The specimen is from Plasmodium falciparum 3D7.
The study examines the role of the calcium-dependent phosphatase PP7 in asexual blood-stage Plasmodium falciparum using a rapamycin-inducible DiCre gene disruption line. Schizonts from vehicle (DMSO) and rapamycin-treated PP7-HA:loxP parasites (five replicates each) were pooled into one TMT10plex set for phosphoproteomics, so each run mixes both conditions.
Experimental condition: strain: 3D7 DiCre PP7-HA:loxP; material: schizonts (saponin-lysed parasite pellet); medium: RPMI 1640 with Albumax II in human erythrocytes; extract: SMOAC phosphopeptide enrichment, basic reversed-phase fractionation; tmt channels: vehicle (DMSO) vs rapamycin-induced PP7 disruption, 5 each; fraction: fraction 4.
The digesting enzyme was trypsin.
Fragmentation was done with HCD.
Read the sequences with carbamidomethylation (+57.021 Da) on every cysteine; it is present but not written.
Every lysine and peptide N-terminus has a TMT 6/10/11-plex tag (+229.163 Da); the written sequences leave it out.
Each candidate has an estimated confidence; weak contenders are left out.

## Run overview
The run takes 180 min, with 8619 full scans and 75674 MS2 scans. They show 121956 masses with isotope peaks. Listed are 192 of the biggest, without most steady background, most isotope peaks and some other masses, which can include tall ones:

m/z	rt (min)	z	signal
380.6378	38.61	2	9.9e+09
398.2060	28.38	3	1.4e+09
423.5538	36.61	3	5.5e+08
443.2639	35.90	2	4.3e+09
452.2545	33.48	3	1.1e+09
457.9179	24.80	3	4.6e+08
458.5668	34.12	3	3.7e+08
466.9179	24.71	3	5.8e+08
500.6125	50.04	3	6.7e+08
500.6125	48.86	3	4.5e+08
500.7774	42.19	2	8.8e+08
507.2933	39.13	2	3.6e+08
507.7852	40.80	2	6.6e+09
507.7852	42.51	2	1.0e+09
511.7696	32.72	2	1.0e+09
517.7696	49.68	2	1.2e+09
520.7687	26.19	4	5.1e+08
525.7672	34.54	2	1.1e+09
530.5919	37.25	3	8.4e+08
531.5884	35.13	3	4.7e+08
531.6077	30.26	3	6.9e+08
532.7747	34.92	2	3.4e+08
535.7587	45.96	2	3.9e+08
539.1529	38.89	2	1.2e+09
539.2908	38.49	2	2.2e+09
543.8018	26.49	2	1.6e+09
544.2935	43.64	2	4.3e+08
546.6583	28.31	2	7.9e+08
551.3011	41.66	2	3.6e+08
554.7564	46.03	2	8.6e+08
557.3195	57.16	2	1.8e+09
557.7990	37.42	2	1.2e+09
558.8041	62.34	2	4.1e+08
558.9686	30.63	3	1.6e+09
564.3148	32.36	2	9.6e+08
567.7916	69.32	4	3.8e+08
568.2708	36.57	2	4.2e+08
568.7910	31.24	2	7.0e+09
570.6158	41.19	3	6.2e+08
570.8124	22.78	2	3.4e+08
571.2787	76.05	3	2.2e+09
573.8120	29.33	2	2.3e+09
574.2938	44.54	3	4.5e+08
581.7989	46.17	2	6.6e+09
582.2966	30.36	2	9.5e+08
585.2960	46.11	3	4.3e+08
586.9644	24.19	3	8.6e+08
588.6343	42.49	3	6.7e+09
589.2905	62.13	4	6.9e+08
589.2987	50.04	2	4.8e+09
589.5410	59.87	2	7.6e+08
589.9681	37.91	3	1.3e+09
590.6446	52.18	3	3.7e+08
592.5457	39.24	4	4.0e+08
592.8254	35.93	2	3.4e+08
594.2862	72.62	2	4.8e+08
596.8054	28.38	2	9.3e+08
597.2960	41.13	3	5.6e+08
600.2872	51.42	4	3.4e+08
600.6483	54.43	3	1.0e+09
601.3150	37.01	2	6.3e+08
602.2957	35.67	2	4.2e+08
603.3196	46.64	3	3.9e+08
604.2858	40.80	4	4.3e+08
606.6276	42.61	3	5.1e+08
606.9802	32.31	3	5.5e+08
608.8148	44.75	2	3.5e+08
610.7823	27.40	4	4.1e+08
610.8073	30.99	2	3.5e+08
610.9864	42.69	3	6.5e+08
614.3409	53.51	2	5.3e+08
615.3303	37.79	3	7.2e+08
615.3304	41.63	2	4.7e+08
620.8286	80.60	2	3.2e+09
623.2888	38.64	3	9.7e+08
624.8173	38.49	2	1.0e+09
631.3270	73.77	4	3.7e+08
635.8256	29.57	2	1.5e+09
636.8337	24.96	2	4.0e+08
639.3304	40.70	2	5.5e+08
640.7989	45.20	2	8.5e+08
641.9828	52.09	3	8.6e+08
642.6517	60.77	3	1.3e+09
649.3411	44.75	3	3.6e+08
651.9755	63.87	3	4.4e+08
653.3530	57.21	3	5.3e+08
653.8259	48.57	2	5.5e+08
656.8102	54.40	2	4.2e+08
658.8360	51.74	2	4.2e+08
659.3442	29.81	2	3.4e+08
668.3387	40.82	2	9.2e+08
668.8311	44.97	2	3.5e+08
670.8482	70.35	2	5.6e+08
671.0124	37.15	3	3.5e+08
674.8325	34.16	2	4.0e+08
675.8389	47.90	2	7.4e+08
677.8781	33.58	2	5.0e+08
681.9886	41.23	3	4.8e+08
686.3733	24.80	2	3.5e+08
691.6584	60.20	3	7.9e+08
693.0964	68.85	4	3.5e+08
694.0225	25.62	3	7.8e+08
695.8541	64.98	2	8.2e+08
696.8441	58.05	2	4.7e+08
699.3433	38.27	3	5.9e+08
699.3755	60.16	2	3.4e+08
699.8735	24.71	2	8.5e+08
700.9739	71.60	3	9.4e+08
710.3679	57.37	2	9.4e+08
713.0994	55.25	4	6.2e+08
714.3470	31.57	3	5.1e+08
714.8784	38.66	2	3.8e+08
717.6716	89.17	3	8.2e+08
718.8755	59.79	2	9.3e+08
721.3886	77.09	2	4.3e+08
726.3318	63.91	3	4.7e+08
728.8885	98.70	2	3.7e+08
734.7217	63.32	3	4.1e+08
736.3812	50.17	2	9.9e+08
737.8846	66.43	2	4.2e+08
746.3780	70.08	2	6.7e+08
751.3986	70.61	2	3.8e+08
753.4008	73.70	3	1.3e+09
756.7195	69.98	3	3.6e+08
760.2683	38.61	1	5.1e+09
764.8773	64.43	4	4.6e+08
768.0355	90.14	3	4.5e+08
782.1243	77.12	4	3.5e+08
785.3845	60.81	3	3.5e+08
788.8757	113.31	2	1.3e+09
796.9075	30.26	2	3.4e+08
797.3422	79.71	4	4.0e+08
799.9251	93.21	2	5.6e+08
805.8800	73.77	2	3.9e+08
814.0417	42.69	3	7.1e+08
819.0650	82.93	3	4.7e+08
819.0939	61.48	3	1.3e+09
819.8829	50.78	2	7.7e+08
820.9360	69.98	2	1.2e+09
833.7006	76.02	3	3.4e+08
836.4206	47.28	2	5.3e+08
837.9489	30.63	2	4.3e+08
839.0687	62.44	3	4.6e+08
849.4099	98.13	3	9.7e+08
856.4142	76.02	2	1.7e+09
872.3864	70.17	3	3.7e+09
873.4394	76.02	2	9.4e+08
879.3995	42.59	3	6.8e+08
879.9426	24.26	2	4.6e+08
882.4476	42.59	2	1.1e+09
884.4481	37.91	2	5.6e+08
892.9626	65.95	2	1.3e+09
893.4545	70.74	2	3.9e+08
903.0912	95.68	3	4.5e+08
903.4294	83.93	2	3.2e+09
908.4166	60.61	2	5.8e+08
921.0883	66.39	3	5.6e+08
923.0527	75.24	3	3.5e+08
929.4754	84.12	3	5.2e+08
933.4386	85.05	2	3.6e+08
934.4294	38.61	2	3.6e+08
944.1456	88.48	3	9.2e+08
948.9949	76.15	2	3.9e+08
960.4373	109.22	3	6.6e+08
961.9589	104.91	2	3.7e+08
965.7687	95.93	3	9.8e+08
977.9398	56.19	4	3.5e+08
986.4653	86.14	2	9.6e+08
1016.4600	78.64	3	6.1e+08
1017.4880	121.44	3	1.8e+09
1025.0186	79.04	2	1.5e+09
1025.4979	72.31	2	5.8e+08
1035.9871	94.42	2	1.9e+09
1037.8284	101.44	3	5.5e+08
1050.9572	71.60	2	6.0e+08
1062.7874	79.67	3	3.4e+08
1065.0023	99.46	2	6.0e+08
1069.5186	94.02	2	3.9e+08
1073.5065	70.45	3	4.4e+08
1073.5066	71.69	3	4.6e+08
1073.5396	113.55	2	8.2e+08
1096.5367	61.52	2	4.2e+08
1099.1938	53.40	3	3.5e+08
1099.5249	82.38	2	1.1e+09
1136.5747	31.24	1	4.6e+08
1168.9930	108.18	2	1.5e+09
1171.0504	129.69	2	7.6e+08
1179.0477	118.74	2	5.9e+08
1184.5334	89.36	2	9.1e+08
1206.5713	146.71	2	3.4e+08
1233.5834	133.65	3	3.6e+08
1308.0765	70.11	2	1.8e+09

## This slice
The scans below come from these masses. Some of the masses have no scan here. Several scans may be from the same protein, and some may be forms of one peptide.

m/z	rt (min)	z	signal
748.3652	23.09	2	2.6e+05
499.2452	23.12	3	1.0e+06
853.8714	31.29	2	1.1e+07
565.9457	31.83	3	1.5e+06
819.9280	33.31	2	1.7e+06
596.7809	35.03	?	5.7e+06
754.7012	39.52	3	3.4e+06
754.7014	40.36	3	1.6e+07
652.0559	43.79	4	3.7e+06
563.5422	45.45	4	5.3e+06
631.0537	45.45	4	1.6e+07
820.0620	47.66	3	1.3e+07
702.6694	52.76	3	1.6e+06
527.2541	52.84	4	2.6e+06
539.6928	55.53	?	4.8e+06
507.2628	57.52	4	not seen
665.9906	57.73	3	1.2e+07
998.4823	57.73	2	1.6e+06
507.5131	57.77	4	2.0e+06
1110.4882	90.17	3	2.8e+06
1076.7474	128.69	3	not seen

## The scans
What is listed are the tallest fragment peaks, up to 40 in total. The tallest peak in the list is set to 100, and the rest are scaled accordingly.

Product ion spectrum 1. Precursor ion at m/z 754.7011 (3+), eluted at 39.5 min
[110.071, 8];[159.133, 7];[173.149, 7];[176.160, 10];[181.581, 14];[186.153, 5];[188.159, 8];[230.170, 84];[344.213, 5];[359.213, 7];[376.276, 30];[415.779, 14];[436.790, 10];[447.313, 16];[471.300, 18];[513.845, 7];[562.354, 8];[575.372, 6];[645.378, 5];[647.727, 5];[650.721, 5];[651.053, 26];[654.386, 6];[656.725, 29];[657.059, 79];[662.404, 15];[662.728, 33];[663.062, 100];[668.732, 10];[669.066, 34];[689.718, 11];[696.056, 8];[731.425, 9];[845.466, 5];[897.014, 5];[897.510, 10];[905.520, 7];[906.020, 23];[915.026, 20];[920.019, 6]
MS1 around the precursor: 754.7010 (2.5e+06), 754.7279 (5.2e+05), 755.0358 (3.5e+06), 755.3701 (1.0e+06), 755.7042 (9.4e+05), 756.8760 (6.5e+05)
Peak assignments: 230.17 cleaved tag | 359.21 b1 | 376.28 y1 | 436.79 b3++ | 447.31 y2 | 471.30 b4-H3PO4++ | 575.37 y3 | 645.38 y4-NH3 | 662.40 y4 | 731.43 y5-H3PO4 | 845.47 y6-H3PO4
Proposed sequence: EKRS[Phospho]LS[Phospho]NS[Phospho]SQAK
Confidence: 65%
Not ruled out: none in contention
Protein: RNA-binding protein, putative (PF3D7_1326300, A0A5K1K940), if the peptide is right

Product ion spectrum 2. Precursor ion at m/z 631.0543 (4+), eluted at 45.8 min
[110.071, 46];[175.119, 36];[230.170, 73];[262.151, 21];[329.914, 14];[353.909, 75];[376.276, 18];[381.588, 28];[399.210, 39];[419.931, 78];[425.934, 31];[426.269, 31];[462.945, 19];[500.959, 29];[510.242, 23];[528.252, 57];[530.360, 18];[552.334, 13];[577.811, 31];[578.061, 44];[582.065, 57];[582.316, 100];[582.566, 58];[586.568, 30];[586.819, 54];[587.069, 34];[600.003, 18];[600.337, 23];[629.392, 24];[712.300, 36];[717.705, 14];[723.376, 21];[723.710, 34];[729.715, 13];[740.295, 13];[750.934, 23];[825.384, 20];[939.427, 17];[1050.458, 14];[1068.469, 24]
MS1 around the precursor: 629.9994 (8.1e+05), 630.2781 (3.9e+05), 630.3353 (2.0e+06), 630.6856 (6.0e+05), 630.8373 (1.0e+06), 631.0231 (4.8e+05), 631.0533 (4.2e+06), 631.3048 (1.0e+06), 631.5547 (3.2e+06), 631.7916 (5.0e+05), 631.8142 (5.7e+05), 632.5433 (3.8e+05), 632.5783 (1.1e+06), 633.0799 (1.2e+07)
Peak assignments: 110.07 imm. H | 175.12 y1 | 230.17 cleaved tag | 262.15 y2 | 353.91 b3+++ | 399.21 y3 | 510.24 y4-H2O | 528.25 y4 | 530.36 b3++ | 629.39 b5-H3PO4++ | 712.30 y6-H3PO4 | 750.93 b7-H3PO4++ | 825.38 y7-H3PO4 | 939.43 y8-H3PO4 | 1068.47 y9-H3PO4
Proposed sequence: KKDT[Phospho]DENIS[Phospho]DEHSR
Confidence: 99%
Not ruled out: none in contention
Protein: RNA-binding protein, putative (PF3D7_1326300, A0A5K1K940)

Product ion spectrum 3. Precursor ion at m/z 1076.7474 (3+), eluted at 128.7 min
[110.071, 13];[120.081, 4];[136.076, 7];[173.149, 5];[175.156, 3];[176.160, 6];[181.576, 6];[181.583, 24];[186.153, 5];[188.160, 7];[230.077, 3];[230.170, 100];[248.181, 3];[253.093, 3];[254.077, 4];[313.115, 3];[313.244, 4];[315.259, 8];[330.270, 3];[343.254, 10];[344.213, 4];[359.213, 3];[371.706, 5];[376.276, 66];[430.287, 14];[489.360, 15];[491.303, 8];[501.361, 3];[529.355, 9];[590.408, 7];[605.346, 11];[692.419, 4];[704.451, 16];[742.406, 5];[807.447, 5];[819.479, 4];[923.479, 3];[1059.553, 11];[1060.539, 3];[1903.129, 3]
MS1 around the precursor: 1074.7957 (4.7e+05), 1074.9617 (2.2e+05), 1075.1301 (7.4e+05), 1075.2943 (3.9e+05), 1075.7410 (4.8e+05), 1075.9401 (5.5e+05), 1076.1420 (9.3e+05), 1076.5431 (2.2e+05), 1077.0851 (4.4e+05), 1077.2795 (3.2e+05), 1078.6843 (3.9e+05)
Peak assignments: 110.07 imm. H | 120.08 imm. F | 136.08 imm. Y | 230.08 internal DN | 230.17 cleaved tag | 253.09 internal DH | 315.26 a1 | 343.25 b1 | 371.71 y4++ | 376.28 y1 | 430.29 b2 | 491.30 y2 | 501.36 a3 | 529.36 b3 | 605.35 y3 | 692.42 b4 | 742.41 y4 | 807.45 b5
Proposed sequence: ISVYDDS[Phospho]DNNS[Phospho]S[Phospho]DLDDFDHNDK
Confidence: 80%
Not ruled out: none in contention
Protein: Gamma-tubulin complex component, putative (PF3D7_0933500, Q8I2I3), if the peptide is right

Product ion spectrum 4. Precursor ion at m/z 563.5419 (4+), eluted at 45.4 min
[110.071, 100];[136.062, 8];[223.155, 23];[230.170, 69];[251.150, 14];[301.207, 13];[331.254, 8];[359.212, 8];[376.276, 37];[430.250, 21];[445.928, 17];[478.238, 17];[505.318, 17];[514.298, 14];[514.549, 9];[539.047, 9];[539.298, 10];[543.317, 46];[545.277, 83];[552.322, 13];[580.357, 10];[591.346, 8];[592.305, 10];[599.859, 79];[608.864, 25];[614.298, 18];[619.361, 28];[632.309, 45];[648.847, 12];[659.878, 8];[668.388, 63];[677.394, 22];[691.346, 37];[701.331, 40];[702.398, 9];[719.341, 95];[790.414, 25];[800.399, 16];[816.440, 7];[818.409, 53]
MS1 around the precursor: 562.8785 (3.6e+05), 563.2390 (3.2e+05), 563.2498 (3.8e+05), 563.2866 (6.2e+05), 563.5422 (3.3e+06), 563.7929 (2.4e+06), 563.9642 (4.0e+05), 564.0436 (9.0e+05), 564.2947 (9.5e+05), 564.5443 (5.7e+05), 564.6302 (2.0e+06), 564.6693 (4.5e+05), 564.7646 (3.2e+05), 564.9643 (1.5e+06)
Peak assignments: 110.07 imm. H | 223.16 internal HI-CO | 230.17 cleaved tag | 251.15 internal HI | 301.21 b1 | 376.28 y1 | 430.25 b2 | 478.24 b7++ | 505.32 y2 | 539.05 parent-H3PO4++++ | 539.30 parent-H3PO4++++ isotope | 543.32 y7-H3PO4++ | 545.28 b3 | 592.31 y7++ | 599.86 y8-H3PO4++ | 614.30 b4-H2O | 619.36 y3 | 632.31 b4 | 648.85 y8++ | 668.39 y9-H3PO4++ | 691.35 a5 | 701.33 b5-H2O | 702.40 y4-H3PO4 | 719.34 b5 | 790.41 a6 | 800.40 b6-H2O | 816.44 y5-H3PO4 | 818.41 b6
Proposed sequence: AEDSSVHIIRNT[Phospho]NEK
Confidence: 99%
Not ruled out: none in contention
Protein: Gamma-tubulin complex component, putative (PF3D7_0933500, Q8I2I3)

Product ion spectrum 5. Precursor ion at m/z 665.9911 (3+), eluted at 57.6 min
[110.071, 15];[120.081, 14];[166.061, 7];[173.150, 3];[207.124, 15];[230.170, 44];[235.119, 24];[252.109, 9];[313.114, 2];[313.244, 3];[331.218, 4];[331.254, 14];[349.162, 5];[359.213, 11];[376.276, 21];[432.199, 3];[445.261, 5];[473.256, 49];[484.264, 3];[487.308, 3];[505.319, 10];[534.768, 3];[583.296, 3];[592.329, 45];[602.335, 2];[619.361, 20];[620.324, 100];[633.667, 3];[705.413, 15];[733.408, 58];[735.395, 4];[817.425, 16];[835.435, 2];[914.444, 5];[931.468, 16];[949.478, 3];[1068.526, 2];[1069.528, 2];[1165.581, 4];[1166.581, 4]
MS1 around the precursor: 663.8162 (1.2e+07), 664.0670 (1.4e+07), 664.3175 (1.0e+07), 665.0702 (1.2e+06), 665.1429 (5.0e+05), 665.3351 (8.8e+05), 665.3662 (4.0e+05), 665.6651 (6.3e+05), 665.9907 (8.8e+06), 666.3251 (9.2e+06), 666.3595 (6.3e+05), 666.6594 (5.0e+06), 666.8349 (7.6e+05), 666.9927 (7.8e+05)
Peak assignments: 110.07 imm. H | 120.08 imm. F | 207.12 internal PH-CO | 230.17 cleaved tag | 235.12 internal PH | 252.11 internal HN | 331.22 a1 | 349.16 internal PHN | 359.21 b1 | 376.28 y1 | 445.26 a2 | 473.26 b2 | 484.26 b6++ | 487.31 y2-H2O | 505.32 y2 | 534.77 y7-H3PO4++ | 583.30 y8-H3PO4++ | 592.33 a3 | 602.34 y3-NH3 | 619.36 y3 | 620.32 b3 | 705.41 a4 | 733.41 b4 | 817.43 y5-H3PO4 | 931.47 y6-H3PO4 | 1068.53 y7-H3PO4 | 1069.53 y7-H3PO4 isotope | 1165.58 y8-H3PO4 | 1166.58 y8-H3PO4 isotope
Proposed sequence: ENFIPHNT[Phospho]DNEK
Confidence: 99%
Not ruled out: none in contention
Protein: Gamma-tubulin complex component, putative (PF3D7_0933500, Q8I2I3)

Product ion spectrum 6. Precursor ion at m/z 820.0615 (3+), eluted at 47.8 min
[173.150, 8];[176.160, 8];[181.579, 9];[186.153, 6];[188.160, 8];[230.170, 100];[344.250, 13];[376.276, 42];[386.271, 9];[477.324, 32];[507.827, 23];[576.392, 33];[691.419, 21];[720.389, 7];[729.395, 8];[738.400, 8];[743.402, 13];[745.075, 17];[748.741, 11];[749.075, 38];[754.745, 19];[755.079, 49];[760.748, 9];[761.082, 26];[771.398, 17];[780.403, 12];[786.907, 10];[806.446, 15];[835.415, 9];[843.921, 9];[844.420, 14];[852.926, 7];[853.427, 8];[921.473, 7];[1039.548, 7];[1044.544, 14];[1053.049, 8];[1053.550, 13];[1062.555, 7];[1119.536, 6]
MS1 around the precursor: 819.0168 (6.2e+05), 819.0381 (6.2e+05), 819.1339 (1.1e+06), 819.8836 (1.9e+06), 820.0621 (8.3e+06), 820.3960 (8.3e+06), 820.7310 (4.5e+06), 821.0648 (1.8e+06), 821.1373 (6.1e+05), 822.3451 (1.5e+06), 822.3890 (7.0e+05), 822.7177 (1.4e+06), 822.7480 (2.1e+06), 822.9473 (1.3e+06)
Peak assignments: 230.17 cleaved tag | 376.28 y1 | 386.27 b1 | 477.32 y2 | 507.83 b5-H3PO4++ | 576.39 y3 | 691.42 y4 | 806.45 y5 | 921.47 y6 | 1119.54 y8-H3PO4
Proposed sequence: RKTST[Phospho]ES[Phospho]EDDDVTK
Confidence: 55%
Not ruled out: RKTS[Phospho]TES[Phospho]EDDDVTK, probability 25%; RKT[Phospho]STES[Phospho]EDDDVTK, probability 15%
Protein: Uncharacterized protein (PF3D7_0521000, Q8I3Q2)

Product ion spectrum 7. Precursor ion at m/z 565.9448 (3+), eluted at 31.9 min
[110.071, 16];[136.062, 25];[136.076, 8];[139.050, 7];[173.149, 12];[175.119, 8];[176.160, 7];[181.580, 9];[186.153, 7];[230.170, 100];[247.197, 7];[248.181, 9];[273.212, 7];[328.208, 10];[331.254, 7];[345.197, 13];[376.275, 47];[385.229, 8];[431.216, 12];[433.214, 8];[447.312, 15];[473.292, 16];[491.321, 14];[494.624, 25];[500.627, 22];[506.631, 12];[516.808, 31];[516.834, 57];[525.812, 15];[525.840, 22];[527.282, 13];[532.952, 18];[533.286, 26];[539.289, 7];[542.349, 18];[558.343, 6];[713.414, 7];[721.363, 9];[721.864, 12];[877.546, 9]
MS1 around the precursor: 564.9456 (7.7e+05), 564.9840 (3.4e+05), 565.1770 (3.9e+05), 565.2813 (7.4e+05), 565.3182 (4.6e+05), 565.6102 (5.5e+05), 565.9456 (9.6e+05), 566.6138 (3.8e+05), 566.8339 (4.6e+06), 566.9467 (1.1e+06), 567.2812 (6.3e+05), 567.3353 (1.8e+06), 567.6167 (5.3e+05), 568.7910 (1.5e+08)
Peak assignments: 230.17 cleaved tag | 328.21 b4-H3PO4++ | 376.28 y1 | 385.23 b5-H3PO4++ | 447.31 y2 | 533.29 parent-H3PO4+++ | 558.34 y3-NH3
Proposed sequence: RSLS[Phospho]NSS[Phospho]QAK
Confidence: 35%
Not ruled out: RSLS[Phospho]NS[Phospho]SQAK, probability 30%; RS[Phospho]LSNS[Phospho]SQAK, probability 10%; RS[Phospho]LSNSS[Phospho]QAK, probability 10%
Protein: RNA-binding protein, putative (PF3D7_1326300, A0A5K1K940)

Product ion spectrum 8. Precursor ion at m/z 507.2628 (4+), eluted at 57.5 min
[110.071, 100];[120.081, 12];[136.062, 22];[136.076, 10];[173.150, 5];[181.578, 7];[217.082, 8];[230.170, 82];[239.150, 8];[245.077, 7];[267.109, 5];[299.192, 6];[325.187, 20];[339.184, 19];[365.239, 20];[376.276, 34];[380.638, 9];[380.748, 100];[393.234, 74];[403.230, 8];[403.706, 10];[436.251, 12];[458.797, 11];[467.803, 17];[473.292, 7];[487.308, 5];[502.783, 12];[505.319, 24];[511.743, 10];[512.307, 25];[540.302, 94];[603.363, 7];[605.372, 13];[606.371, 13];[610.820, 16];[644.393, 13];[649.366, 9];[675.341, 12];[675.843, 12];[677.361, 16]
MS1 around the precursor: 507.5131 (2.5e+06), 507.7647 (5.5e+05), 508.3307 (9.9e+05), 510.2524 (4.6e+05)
Peak assignments: 110.07 imm. H | 120.08 imm. F | 136.08 imm. Y | 217.08 internal TD | 230.17 cleaved tag | 245.08 internal DE | 267.11 internal HE | 339.18 b3++ | 365.24 a1 | 376.28 y1 | 380.75 y4++ | 393.23 b1 | 403.71 b4++ | 487.31 y2-H2O | 502.78 y6++ | 505.32 y2 | 511.74 b6++ | 512.31 a2 | 540.30 b2 | 610.82 y8++ | 644.39 y3-NH3 | 649.37 a3 | 675.34 y9++ | 675.84 y9++ isotope | 677.36 b3
Proposed sequence: YFHETDEDVREK
Confidence: 99%
Not ruled out: none in contention
Protein: Triosephosphate isomerase (TPI, Q7KQM0)

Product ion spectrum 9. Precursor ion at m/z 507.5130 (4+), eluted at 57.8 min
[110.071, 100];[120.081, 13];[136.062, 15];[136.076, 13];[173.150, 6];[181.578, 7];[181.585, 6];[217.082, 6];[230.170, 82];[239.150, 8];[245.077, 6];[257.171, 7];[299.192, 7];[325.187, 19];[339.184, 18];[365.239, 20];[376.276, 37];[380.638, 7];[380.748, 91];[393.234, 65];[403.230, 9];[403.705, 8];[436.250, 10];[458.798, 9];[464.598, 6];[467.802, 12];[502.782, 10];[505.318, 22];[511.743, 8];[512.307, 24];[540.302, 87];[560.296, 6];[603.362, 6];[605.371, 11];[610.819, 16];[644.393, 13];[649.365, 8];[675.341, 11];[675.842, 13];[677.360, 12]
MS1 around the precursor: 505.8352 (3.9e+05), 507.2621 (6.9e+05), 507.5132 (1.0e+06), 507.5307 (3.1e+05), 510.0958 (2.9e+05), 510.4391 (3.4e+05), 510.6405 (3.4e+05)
Peak assignments: 110.07 imm. H | 120.08 imm. F | 136.08 imm. Y | 217.08 internal TD | 230.17 cleaved tag | 245.08 internal DE | 339.18 b3++ | 365.24 a1 | 376.28 y1 | 380.75 y4++ | 393.23 b1 | 403.71 b4++ | 502.78 y6++ | 505.32 y2 | 511.74 b6++ | 512.31 a2 | 540.30 b2 | 560.30 y7++ | 610.82 y8++ | 644.39 y3-NH3 | 649.37 a3 | 675.34 y9++ | 675.84 y9++ isotope | 677.36 b3
Proposed sequence: YFHETDEDVREK via the M+1 peak
Confidence: 99%
Not ruled out: none in contention
Protein: Triosephosphate isomerase (TPI, Q7KQM0)

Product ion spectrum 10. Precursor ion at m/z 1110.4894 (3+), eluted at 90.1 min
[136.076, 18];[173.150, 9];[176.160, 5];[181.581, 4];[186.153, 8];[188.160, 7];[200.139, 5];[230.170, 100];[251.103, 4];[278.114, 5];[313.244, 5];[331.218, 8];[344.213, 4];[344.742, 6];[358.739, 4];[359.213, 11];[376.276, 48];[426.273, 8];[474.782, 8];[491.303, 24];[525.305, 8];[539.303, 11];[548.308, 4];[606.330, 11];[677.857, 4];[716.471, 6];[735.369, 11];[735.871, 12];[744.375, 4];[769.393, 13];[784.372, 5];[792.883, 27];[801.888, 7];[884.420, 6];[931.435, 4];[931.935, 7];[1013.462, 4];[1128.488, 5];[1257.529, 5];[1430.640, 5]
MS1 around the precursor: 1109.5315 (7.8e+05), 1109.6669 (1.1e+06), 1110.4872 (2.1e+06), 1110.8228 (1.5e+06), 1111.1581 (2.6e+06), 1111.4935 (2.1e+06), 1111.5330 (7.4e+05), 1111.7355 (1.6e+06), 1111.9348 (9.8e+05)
Peak assignments: 136.08 imm. Y | 230.17 cleaved tag | 278.11 internal YN | 331.22 a1 | 358.74 b2++ | 359.21 b1 | 376.28 y1 | 474.78 b4-H3PO4++ | 491.30 y2 | 539.30 b5-H3PO4++ | 606.33 y3 | 677.86 b7-H3PO4++ | 716.47 b2 | 735.37 b8-H3PO4++ | 735.87 b8-H3PO4++ isotope | 769.39 y4 | 792.88 b9-H3PO4++ | 884.42 y5 | 931.44 b11-H3PO4++ | 931.94 b11-H3PO4++ isotope | 1013.46 y6 | 1128.49 y7 | 1257.53 y8
Proposed sequence: EKYS[Phospho]EYNDDYNIEDEDYDDK
Confidence: 99%
Not ruled out: none in contention
Protein: Gamma-tubulin complex component, putative (PF3D7_0933500, Q8I2I3)

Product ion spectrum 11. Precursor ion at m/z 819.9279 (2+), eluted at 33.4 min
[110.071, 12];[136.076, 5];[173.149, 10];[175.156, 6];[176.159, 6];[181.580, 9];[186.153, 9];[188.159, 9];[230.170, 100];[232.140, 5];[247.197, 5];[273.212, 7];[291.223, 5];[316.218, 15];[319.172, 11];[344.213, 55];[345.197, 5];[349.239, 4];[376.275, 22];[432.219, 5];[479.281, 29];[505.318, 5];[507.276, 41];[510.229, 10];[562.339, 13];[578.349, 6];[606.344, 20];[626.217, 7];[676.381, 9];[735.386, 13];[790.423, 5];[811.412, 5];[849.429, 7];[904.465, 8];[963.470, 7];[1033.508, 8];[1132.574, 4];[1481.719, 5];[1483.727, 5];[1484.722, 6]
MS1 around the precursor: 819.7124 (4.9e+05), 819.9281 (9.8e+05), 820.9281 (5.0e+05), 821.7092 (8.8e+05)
Peak assignments: 136.08 imm. Y | 230.17 cleaved tag | 316.22 a1 | 344.21 b1 | 376.28 y1 | 479.28 a2 | 505.32 y2 | 507.28 b2 | 562.34 y3 | 578.35 a3 | 606.34 b3 | 676.38 y4 | 735.39 b4 | 790.42 y5 | 811.41 parent-NH3++ | 849.43 b5 | 904.47 y6 | 963.47 b6 | 1033.51 y7 | 1132.57 y8
Proposed sequence: NYVENNNGEK
Confidence: 99%
Not ruled out: none in contention
Protein: Reticulocyte-binding protein homolog 1 (RH1, P86148)

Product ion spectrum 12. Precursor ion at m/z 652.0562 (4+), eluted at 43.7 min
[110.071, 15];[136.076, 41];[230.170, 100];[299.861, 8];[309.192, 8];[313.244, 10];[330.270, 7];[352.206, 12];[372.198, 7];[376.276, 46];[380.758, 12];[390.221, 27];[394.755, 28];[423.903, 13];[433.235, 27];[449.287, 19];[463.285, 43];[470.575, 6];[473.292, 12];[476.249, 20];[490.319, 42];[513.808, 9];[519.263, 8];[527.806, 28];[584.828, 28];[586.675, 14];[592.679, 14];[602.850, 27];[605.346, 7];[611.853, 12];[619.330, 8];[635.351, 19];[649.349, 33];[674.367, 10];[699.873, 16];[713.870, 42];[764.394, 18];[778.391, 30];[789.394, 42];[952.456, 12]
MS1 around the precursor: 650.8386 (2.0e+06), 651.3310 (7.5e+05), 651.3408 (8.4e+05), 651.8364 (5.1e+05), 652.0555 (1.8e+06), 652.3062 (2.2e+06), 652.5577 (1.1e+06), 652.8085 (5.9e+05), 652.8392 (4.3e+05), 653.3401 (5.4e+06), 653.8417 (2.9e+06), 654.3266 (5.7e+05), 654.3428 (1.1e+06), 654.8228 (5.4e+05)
Peak assignments: 110.07 imm. H | 136.08 imm. Y | 230.17 cleaved tag | 309.19 b4+++ | 352.21 b5+++ | 376.28 y1 | 390.22 b6+++ | 394.76 b3++ | 433.24 b7+++ | 463.29 b4++ | 473.29 y2-NH3 | 476.25 b8+++ | 490.32 y2 | 519.26 b9+++ | 527.81 b5++ | 584.83 b6++ | 605.35 y3 | 649.35 b7++ | 674.37 y4-H3PO4 | 713.87 b8++ | 778.39 b9++ | 789.39 y5-H3PO4 | 952.46 y6-H3PO4
Proposed sequence: NSKHENEEEYDS[Phospho]DNK
Confidence: 99%
Not ruled out: none in contention
Protein: Uncharacterized protein (PF3D7_0521000, Q8I3Q2)

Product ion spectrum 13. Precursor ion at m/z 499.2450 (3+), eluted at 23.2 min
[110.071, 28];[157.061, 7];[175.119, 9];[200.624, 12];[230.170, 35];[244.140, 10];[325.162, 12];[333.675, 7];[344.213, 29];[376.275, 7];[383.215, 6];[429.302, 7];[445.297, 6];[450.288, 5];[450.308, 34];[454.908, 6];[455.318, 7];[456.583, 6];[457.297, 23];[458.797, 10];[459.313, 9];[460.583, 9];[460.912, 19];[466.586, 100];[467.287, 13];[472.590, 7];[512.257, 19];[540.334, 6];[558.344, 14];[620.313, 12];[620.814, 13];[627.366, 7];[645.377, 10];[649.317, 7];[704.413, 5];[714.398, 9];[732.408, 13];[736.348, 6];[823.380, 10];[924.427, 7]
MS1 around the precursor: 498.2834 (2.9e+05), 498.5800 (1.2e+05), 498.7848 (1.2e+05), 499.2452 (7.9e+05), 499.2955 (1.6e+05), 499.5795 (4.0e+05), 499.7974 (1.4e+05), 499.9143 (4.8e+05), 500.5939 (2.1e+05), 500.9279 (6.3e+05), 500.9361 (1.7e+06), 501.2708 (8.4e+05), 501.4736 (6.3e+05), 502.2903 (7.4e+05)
Peak assignments: 110.07 imm. H | 175.12 y1 | 200.62 y3-H3PO4++ | 230.17 cleaved tag | 244.14 y2-H3PO4 | 333.68 y5-H3PO4++ | 344.21 b1 | 429.30 a2 | 457.30 b2 | 466.59 parent-H3PO4+++ | 540.33 b3-H2O | 558.34 b3 | 627.37 b4-H2O | 645.38 b4 | 704.41 a5 | 714.40 b5-H2O | 732.41 b5
Proposed sequence: NLTSSHERS[Phospho]R
Confidence: 99%
Not ruled out: none in contention
Protein: RNA-binding protein, putative (PF3D7_1326300, A0A5K1K940)

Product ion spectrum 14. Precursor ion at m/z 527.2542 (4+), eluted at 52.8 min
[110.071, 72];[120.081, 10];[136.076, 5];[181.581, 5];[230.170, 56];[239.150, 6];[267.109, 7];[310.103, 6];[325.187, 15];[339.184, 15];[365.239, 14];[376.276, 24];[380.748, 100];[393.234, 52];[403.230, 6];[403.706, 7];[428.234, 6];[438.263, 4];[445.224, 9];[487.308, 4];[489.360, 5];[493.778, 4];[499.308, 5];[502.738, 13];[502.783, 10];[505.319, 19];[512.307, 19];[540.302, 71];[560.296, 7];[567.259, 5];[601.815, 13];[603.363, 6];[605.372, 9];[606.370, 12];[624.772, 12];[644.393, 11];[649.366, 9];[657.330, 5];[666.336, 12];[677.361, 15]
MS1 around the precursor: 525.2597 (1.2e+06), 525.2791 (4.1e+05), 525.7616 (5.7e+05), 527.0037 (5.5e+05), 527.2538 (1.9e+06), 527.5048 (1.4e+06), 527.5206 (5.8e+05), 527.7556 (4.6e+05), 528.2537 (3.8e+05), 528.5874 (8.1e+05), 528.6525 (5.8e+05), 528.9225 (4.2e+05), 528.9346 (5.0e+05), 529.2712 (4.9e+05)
Against scan 8, the neutral mass is about 79.97 Da heavier. Recurring here: that scan's b2, b3, b3++, b4++, y1, y2, y4++ and y6++.
Peak assignments: 110.07 imm. H | 120.08 imm. F | 136.08 imm. Y | 230.17 cleaved tag | 267.11 internal HE | 339.18 b3++ | 365.24 a1 | 376.28 y1 | 380.75 y4++ | 393.23 b1 | 403.71 b4++ | 438.26 y5++ | 445.22 b5-H3PO4++ | 487.31 y2-H2O | 493.78 y6-H2O++ | 502.74 b6-H3PO4++ | 502.78 y6++ | 505.32 y2 | 512.31 a2 | 540.30 b2 | 560.30 y7++ | 567.26 b7-H3PO4++ | 601.82 y8-H3PO4++ | 624.77 b8-H3PO4++ | 644.39 y3-NH3 | 649.37 a3 | 666.34 y9-H3PO4++ | 677.36 b3
Proposed sequence: YFHET[Phospho]DEDVREK
Confidence: 99%
Not ruled out: none in contention
Protein: Triosephosphate isomerase (TPI, Q7KQM0)

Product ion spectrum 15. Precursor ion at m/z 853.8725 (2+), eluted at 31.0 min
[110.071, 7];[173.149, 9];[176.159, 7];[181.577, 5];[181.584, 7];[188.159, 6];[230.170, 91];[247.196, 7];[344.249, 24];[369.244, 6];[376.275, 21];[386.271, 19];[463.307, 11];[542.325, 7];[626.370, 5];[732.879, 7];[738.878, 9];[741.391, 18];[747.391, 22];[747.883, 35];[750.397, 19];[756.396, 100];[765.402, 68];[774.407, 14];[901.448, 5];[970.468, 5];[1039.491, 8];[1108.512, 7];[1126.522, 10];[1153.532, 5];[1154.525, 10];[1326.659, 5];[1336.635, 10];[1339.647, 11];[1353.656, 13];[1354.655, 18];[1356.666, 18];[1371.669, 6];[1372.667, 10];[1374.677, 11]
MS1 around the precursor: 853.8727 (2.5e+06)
Peak assignments: 230.17 cleaved tag | 376.28 y1 | 386.27 b1 | 463.31 y2 | 542.33 b3-H3PO4 | 626.37 y3
Proposed sequence: RSS[Phospho]S[Phospho]NCYSK
Confidence: 50%
Not ruled out: RS[Phospho]SS[Phospho]NCYSK, probability 30%
Protein: RNA-binding protein, putative (PF3D7_1326300, A0A5K1K940), if the peptide is right

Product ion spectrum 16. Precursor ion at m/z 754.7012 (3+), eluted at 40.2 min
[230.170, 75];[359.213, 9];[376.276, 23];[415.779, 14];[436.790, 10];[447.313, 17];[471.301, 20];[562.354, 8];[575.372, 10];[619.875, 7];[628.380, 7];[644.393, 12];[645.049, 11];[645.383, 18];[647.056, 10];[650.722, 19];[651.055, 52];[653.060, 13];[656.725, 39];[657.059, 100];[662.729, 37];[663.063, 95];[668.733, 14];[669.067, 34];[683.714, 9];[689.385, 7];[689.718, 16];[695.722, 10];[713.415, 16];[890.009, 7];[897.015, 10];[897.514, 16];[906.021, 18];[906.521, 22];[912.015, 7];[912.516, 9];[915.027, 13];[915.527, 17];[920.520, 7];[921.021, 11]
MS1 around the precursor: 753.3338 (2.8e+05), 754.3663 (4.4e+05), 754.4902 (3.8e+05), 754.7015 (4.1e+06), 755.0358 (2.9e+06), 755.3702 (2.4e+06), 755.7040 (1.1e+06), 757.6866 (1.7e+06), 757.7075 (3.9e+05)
Peak assignments: 230.17 cleaved tag | 359.21 b1 | 376.28 y1 | 436.79 b3++ | 447.31 y2 | 471.30 b4-H3PO4++ | 575.37 y3 | 628.38 b7-H3PO4++ | 644.39 y4-H3PO4
Proposed sequence: EKRS[Phospho]LSNS[Phospho]S[Phospho]QAK
Confidence: 75%
Not ruled out: EKRS[Phospho]LS[Phospho]NSS[Phospho]QAK, probability 5%; EKRSLS[Phospho]NS[Phospho]S[Phospho]QAK, probability 5%
Protein: RNA-binding protein, putative (PF3D7_1326300, A0A5K1K940)

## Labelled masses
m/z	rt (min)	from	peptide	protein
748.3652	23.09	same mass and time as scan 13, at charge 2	NLTSSHERS[Phospho]R	RNA-binding protein, putative (A0A5K1K940)
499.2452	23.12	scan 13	NLTSSHERS[Phospho]R	RNA-binding protein, putative (A0A5K1K940)
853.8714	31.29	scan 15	RSS[Phospho]S[Phospho]NCYSK (uncertain)	RNA-binding protein, putative (A0A5K1K940), if the peptide is right
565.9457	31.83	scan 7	RSLS[Phospho]NSS[Phospho]QAK (site uncertain)	RNA-binding protein, putative (A0A5K1K940)
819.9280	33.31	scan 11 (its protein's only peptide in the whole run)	NYVENNNGEK	RH1 (rests on one peptide)
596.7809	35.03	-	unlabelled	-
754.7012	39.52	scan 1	EKRS[Phospho]LS[Phospho]NS[Phospho]SQAK (uncertain)	RNA-binding protein, putative (A0A5K1K940), if the peptide is right
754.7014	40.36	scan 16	EKRS[Phospho]LSNS[Phospho]S[Phospho]QAK (site uncertain)	RNA-binding protein, putative (A0A5K1K940)
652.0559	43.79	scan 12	NSKHENEEEYDS[Phospho]DNK	Uncharacterized protein (Q8I3Q2)
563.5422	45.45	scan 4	AEDSSVHIIRNT[Phospho]NEK	Gamma-tubulin complex component, putative (Q8I2I3)
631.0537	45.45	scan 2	KKDT[Phospho]DENIS[Phospho]DEHSR	RNA-binding protein, putative (A0A5K1K940)
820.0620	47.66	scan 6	RKTST[Phospho]ES[Phospho]EDDDVTK (site uncertain)	Uncharacterized protein (Q8I3Q2)
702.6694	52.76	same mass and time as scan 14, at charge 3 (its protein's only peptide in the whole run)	YFHET[Phospho]DEDVREK	TPI (rests on one peptide)
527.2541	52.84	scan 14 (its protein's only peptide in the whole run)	YFHET[Phospho]DEDVREK	TPI (rests on one peptide)
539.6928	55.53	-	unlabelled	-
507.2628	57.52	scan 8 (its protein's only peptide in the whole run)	YFHETDEDVREK	TPI (rests on one peptide)
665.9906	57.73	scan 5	ENFIPHNT[Phospho]DNEK	Gamma-tubulin complex component, putative (Q8I2I3)
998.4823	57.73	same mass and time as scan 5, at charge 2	ENFIPHNT[Phospho]DNEK	Gamma-tubulin complex component, putative (Q8I2I3)
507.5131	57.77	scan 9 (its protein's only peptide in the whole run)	YFHETDEDVREK via the M+1 peak	TPI (rests on one peptide)
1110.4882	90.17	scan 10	EKYS[Phospho]EYNDDYNIEDEDYDDK	Gamma-tubulin complex component, putative (Q8I2I3)
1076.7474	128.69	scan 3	ISVYDDS[Phospho]DNNS[Phospho]S[Phospho]DLDDFDHNDK (uncertain)	Gamma-tubulin complex component, putative (Q8I2I3), if the peptide is right

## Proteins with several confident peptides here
- Scans 2, 7, 13 and 16: 4 peptides of RNA-binding protein, putative (PF3D7_1326300, A0A5K1K940). These scans cover residues 4-17, 32-43 and 167-176 of its 527 residues. Scans 1 and 15 may belong here too.
- Scans 4, 5 and 10: 3 peptides of Gamma-tubulin complex component, putative (PF3D7_0933500, Q8I2I3). These scans cover residues 235-249, 506-517 and 948-967 of its 1512 residues. Scan 3 may belong here too.
- Scans 6 and 12: 2 peptides of Uncharacterized protein (PF3D7_0521000, Q8I3Q2). These scans cover residues 40-54 and 75-88 of its 518 residues.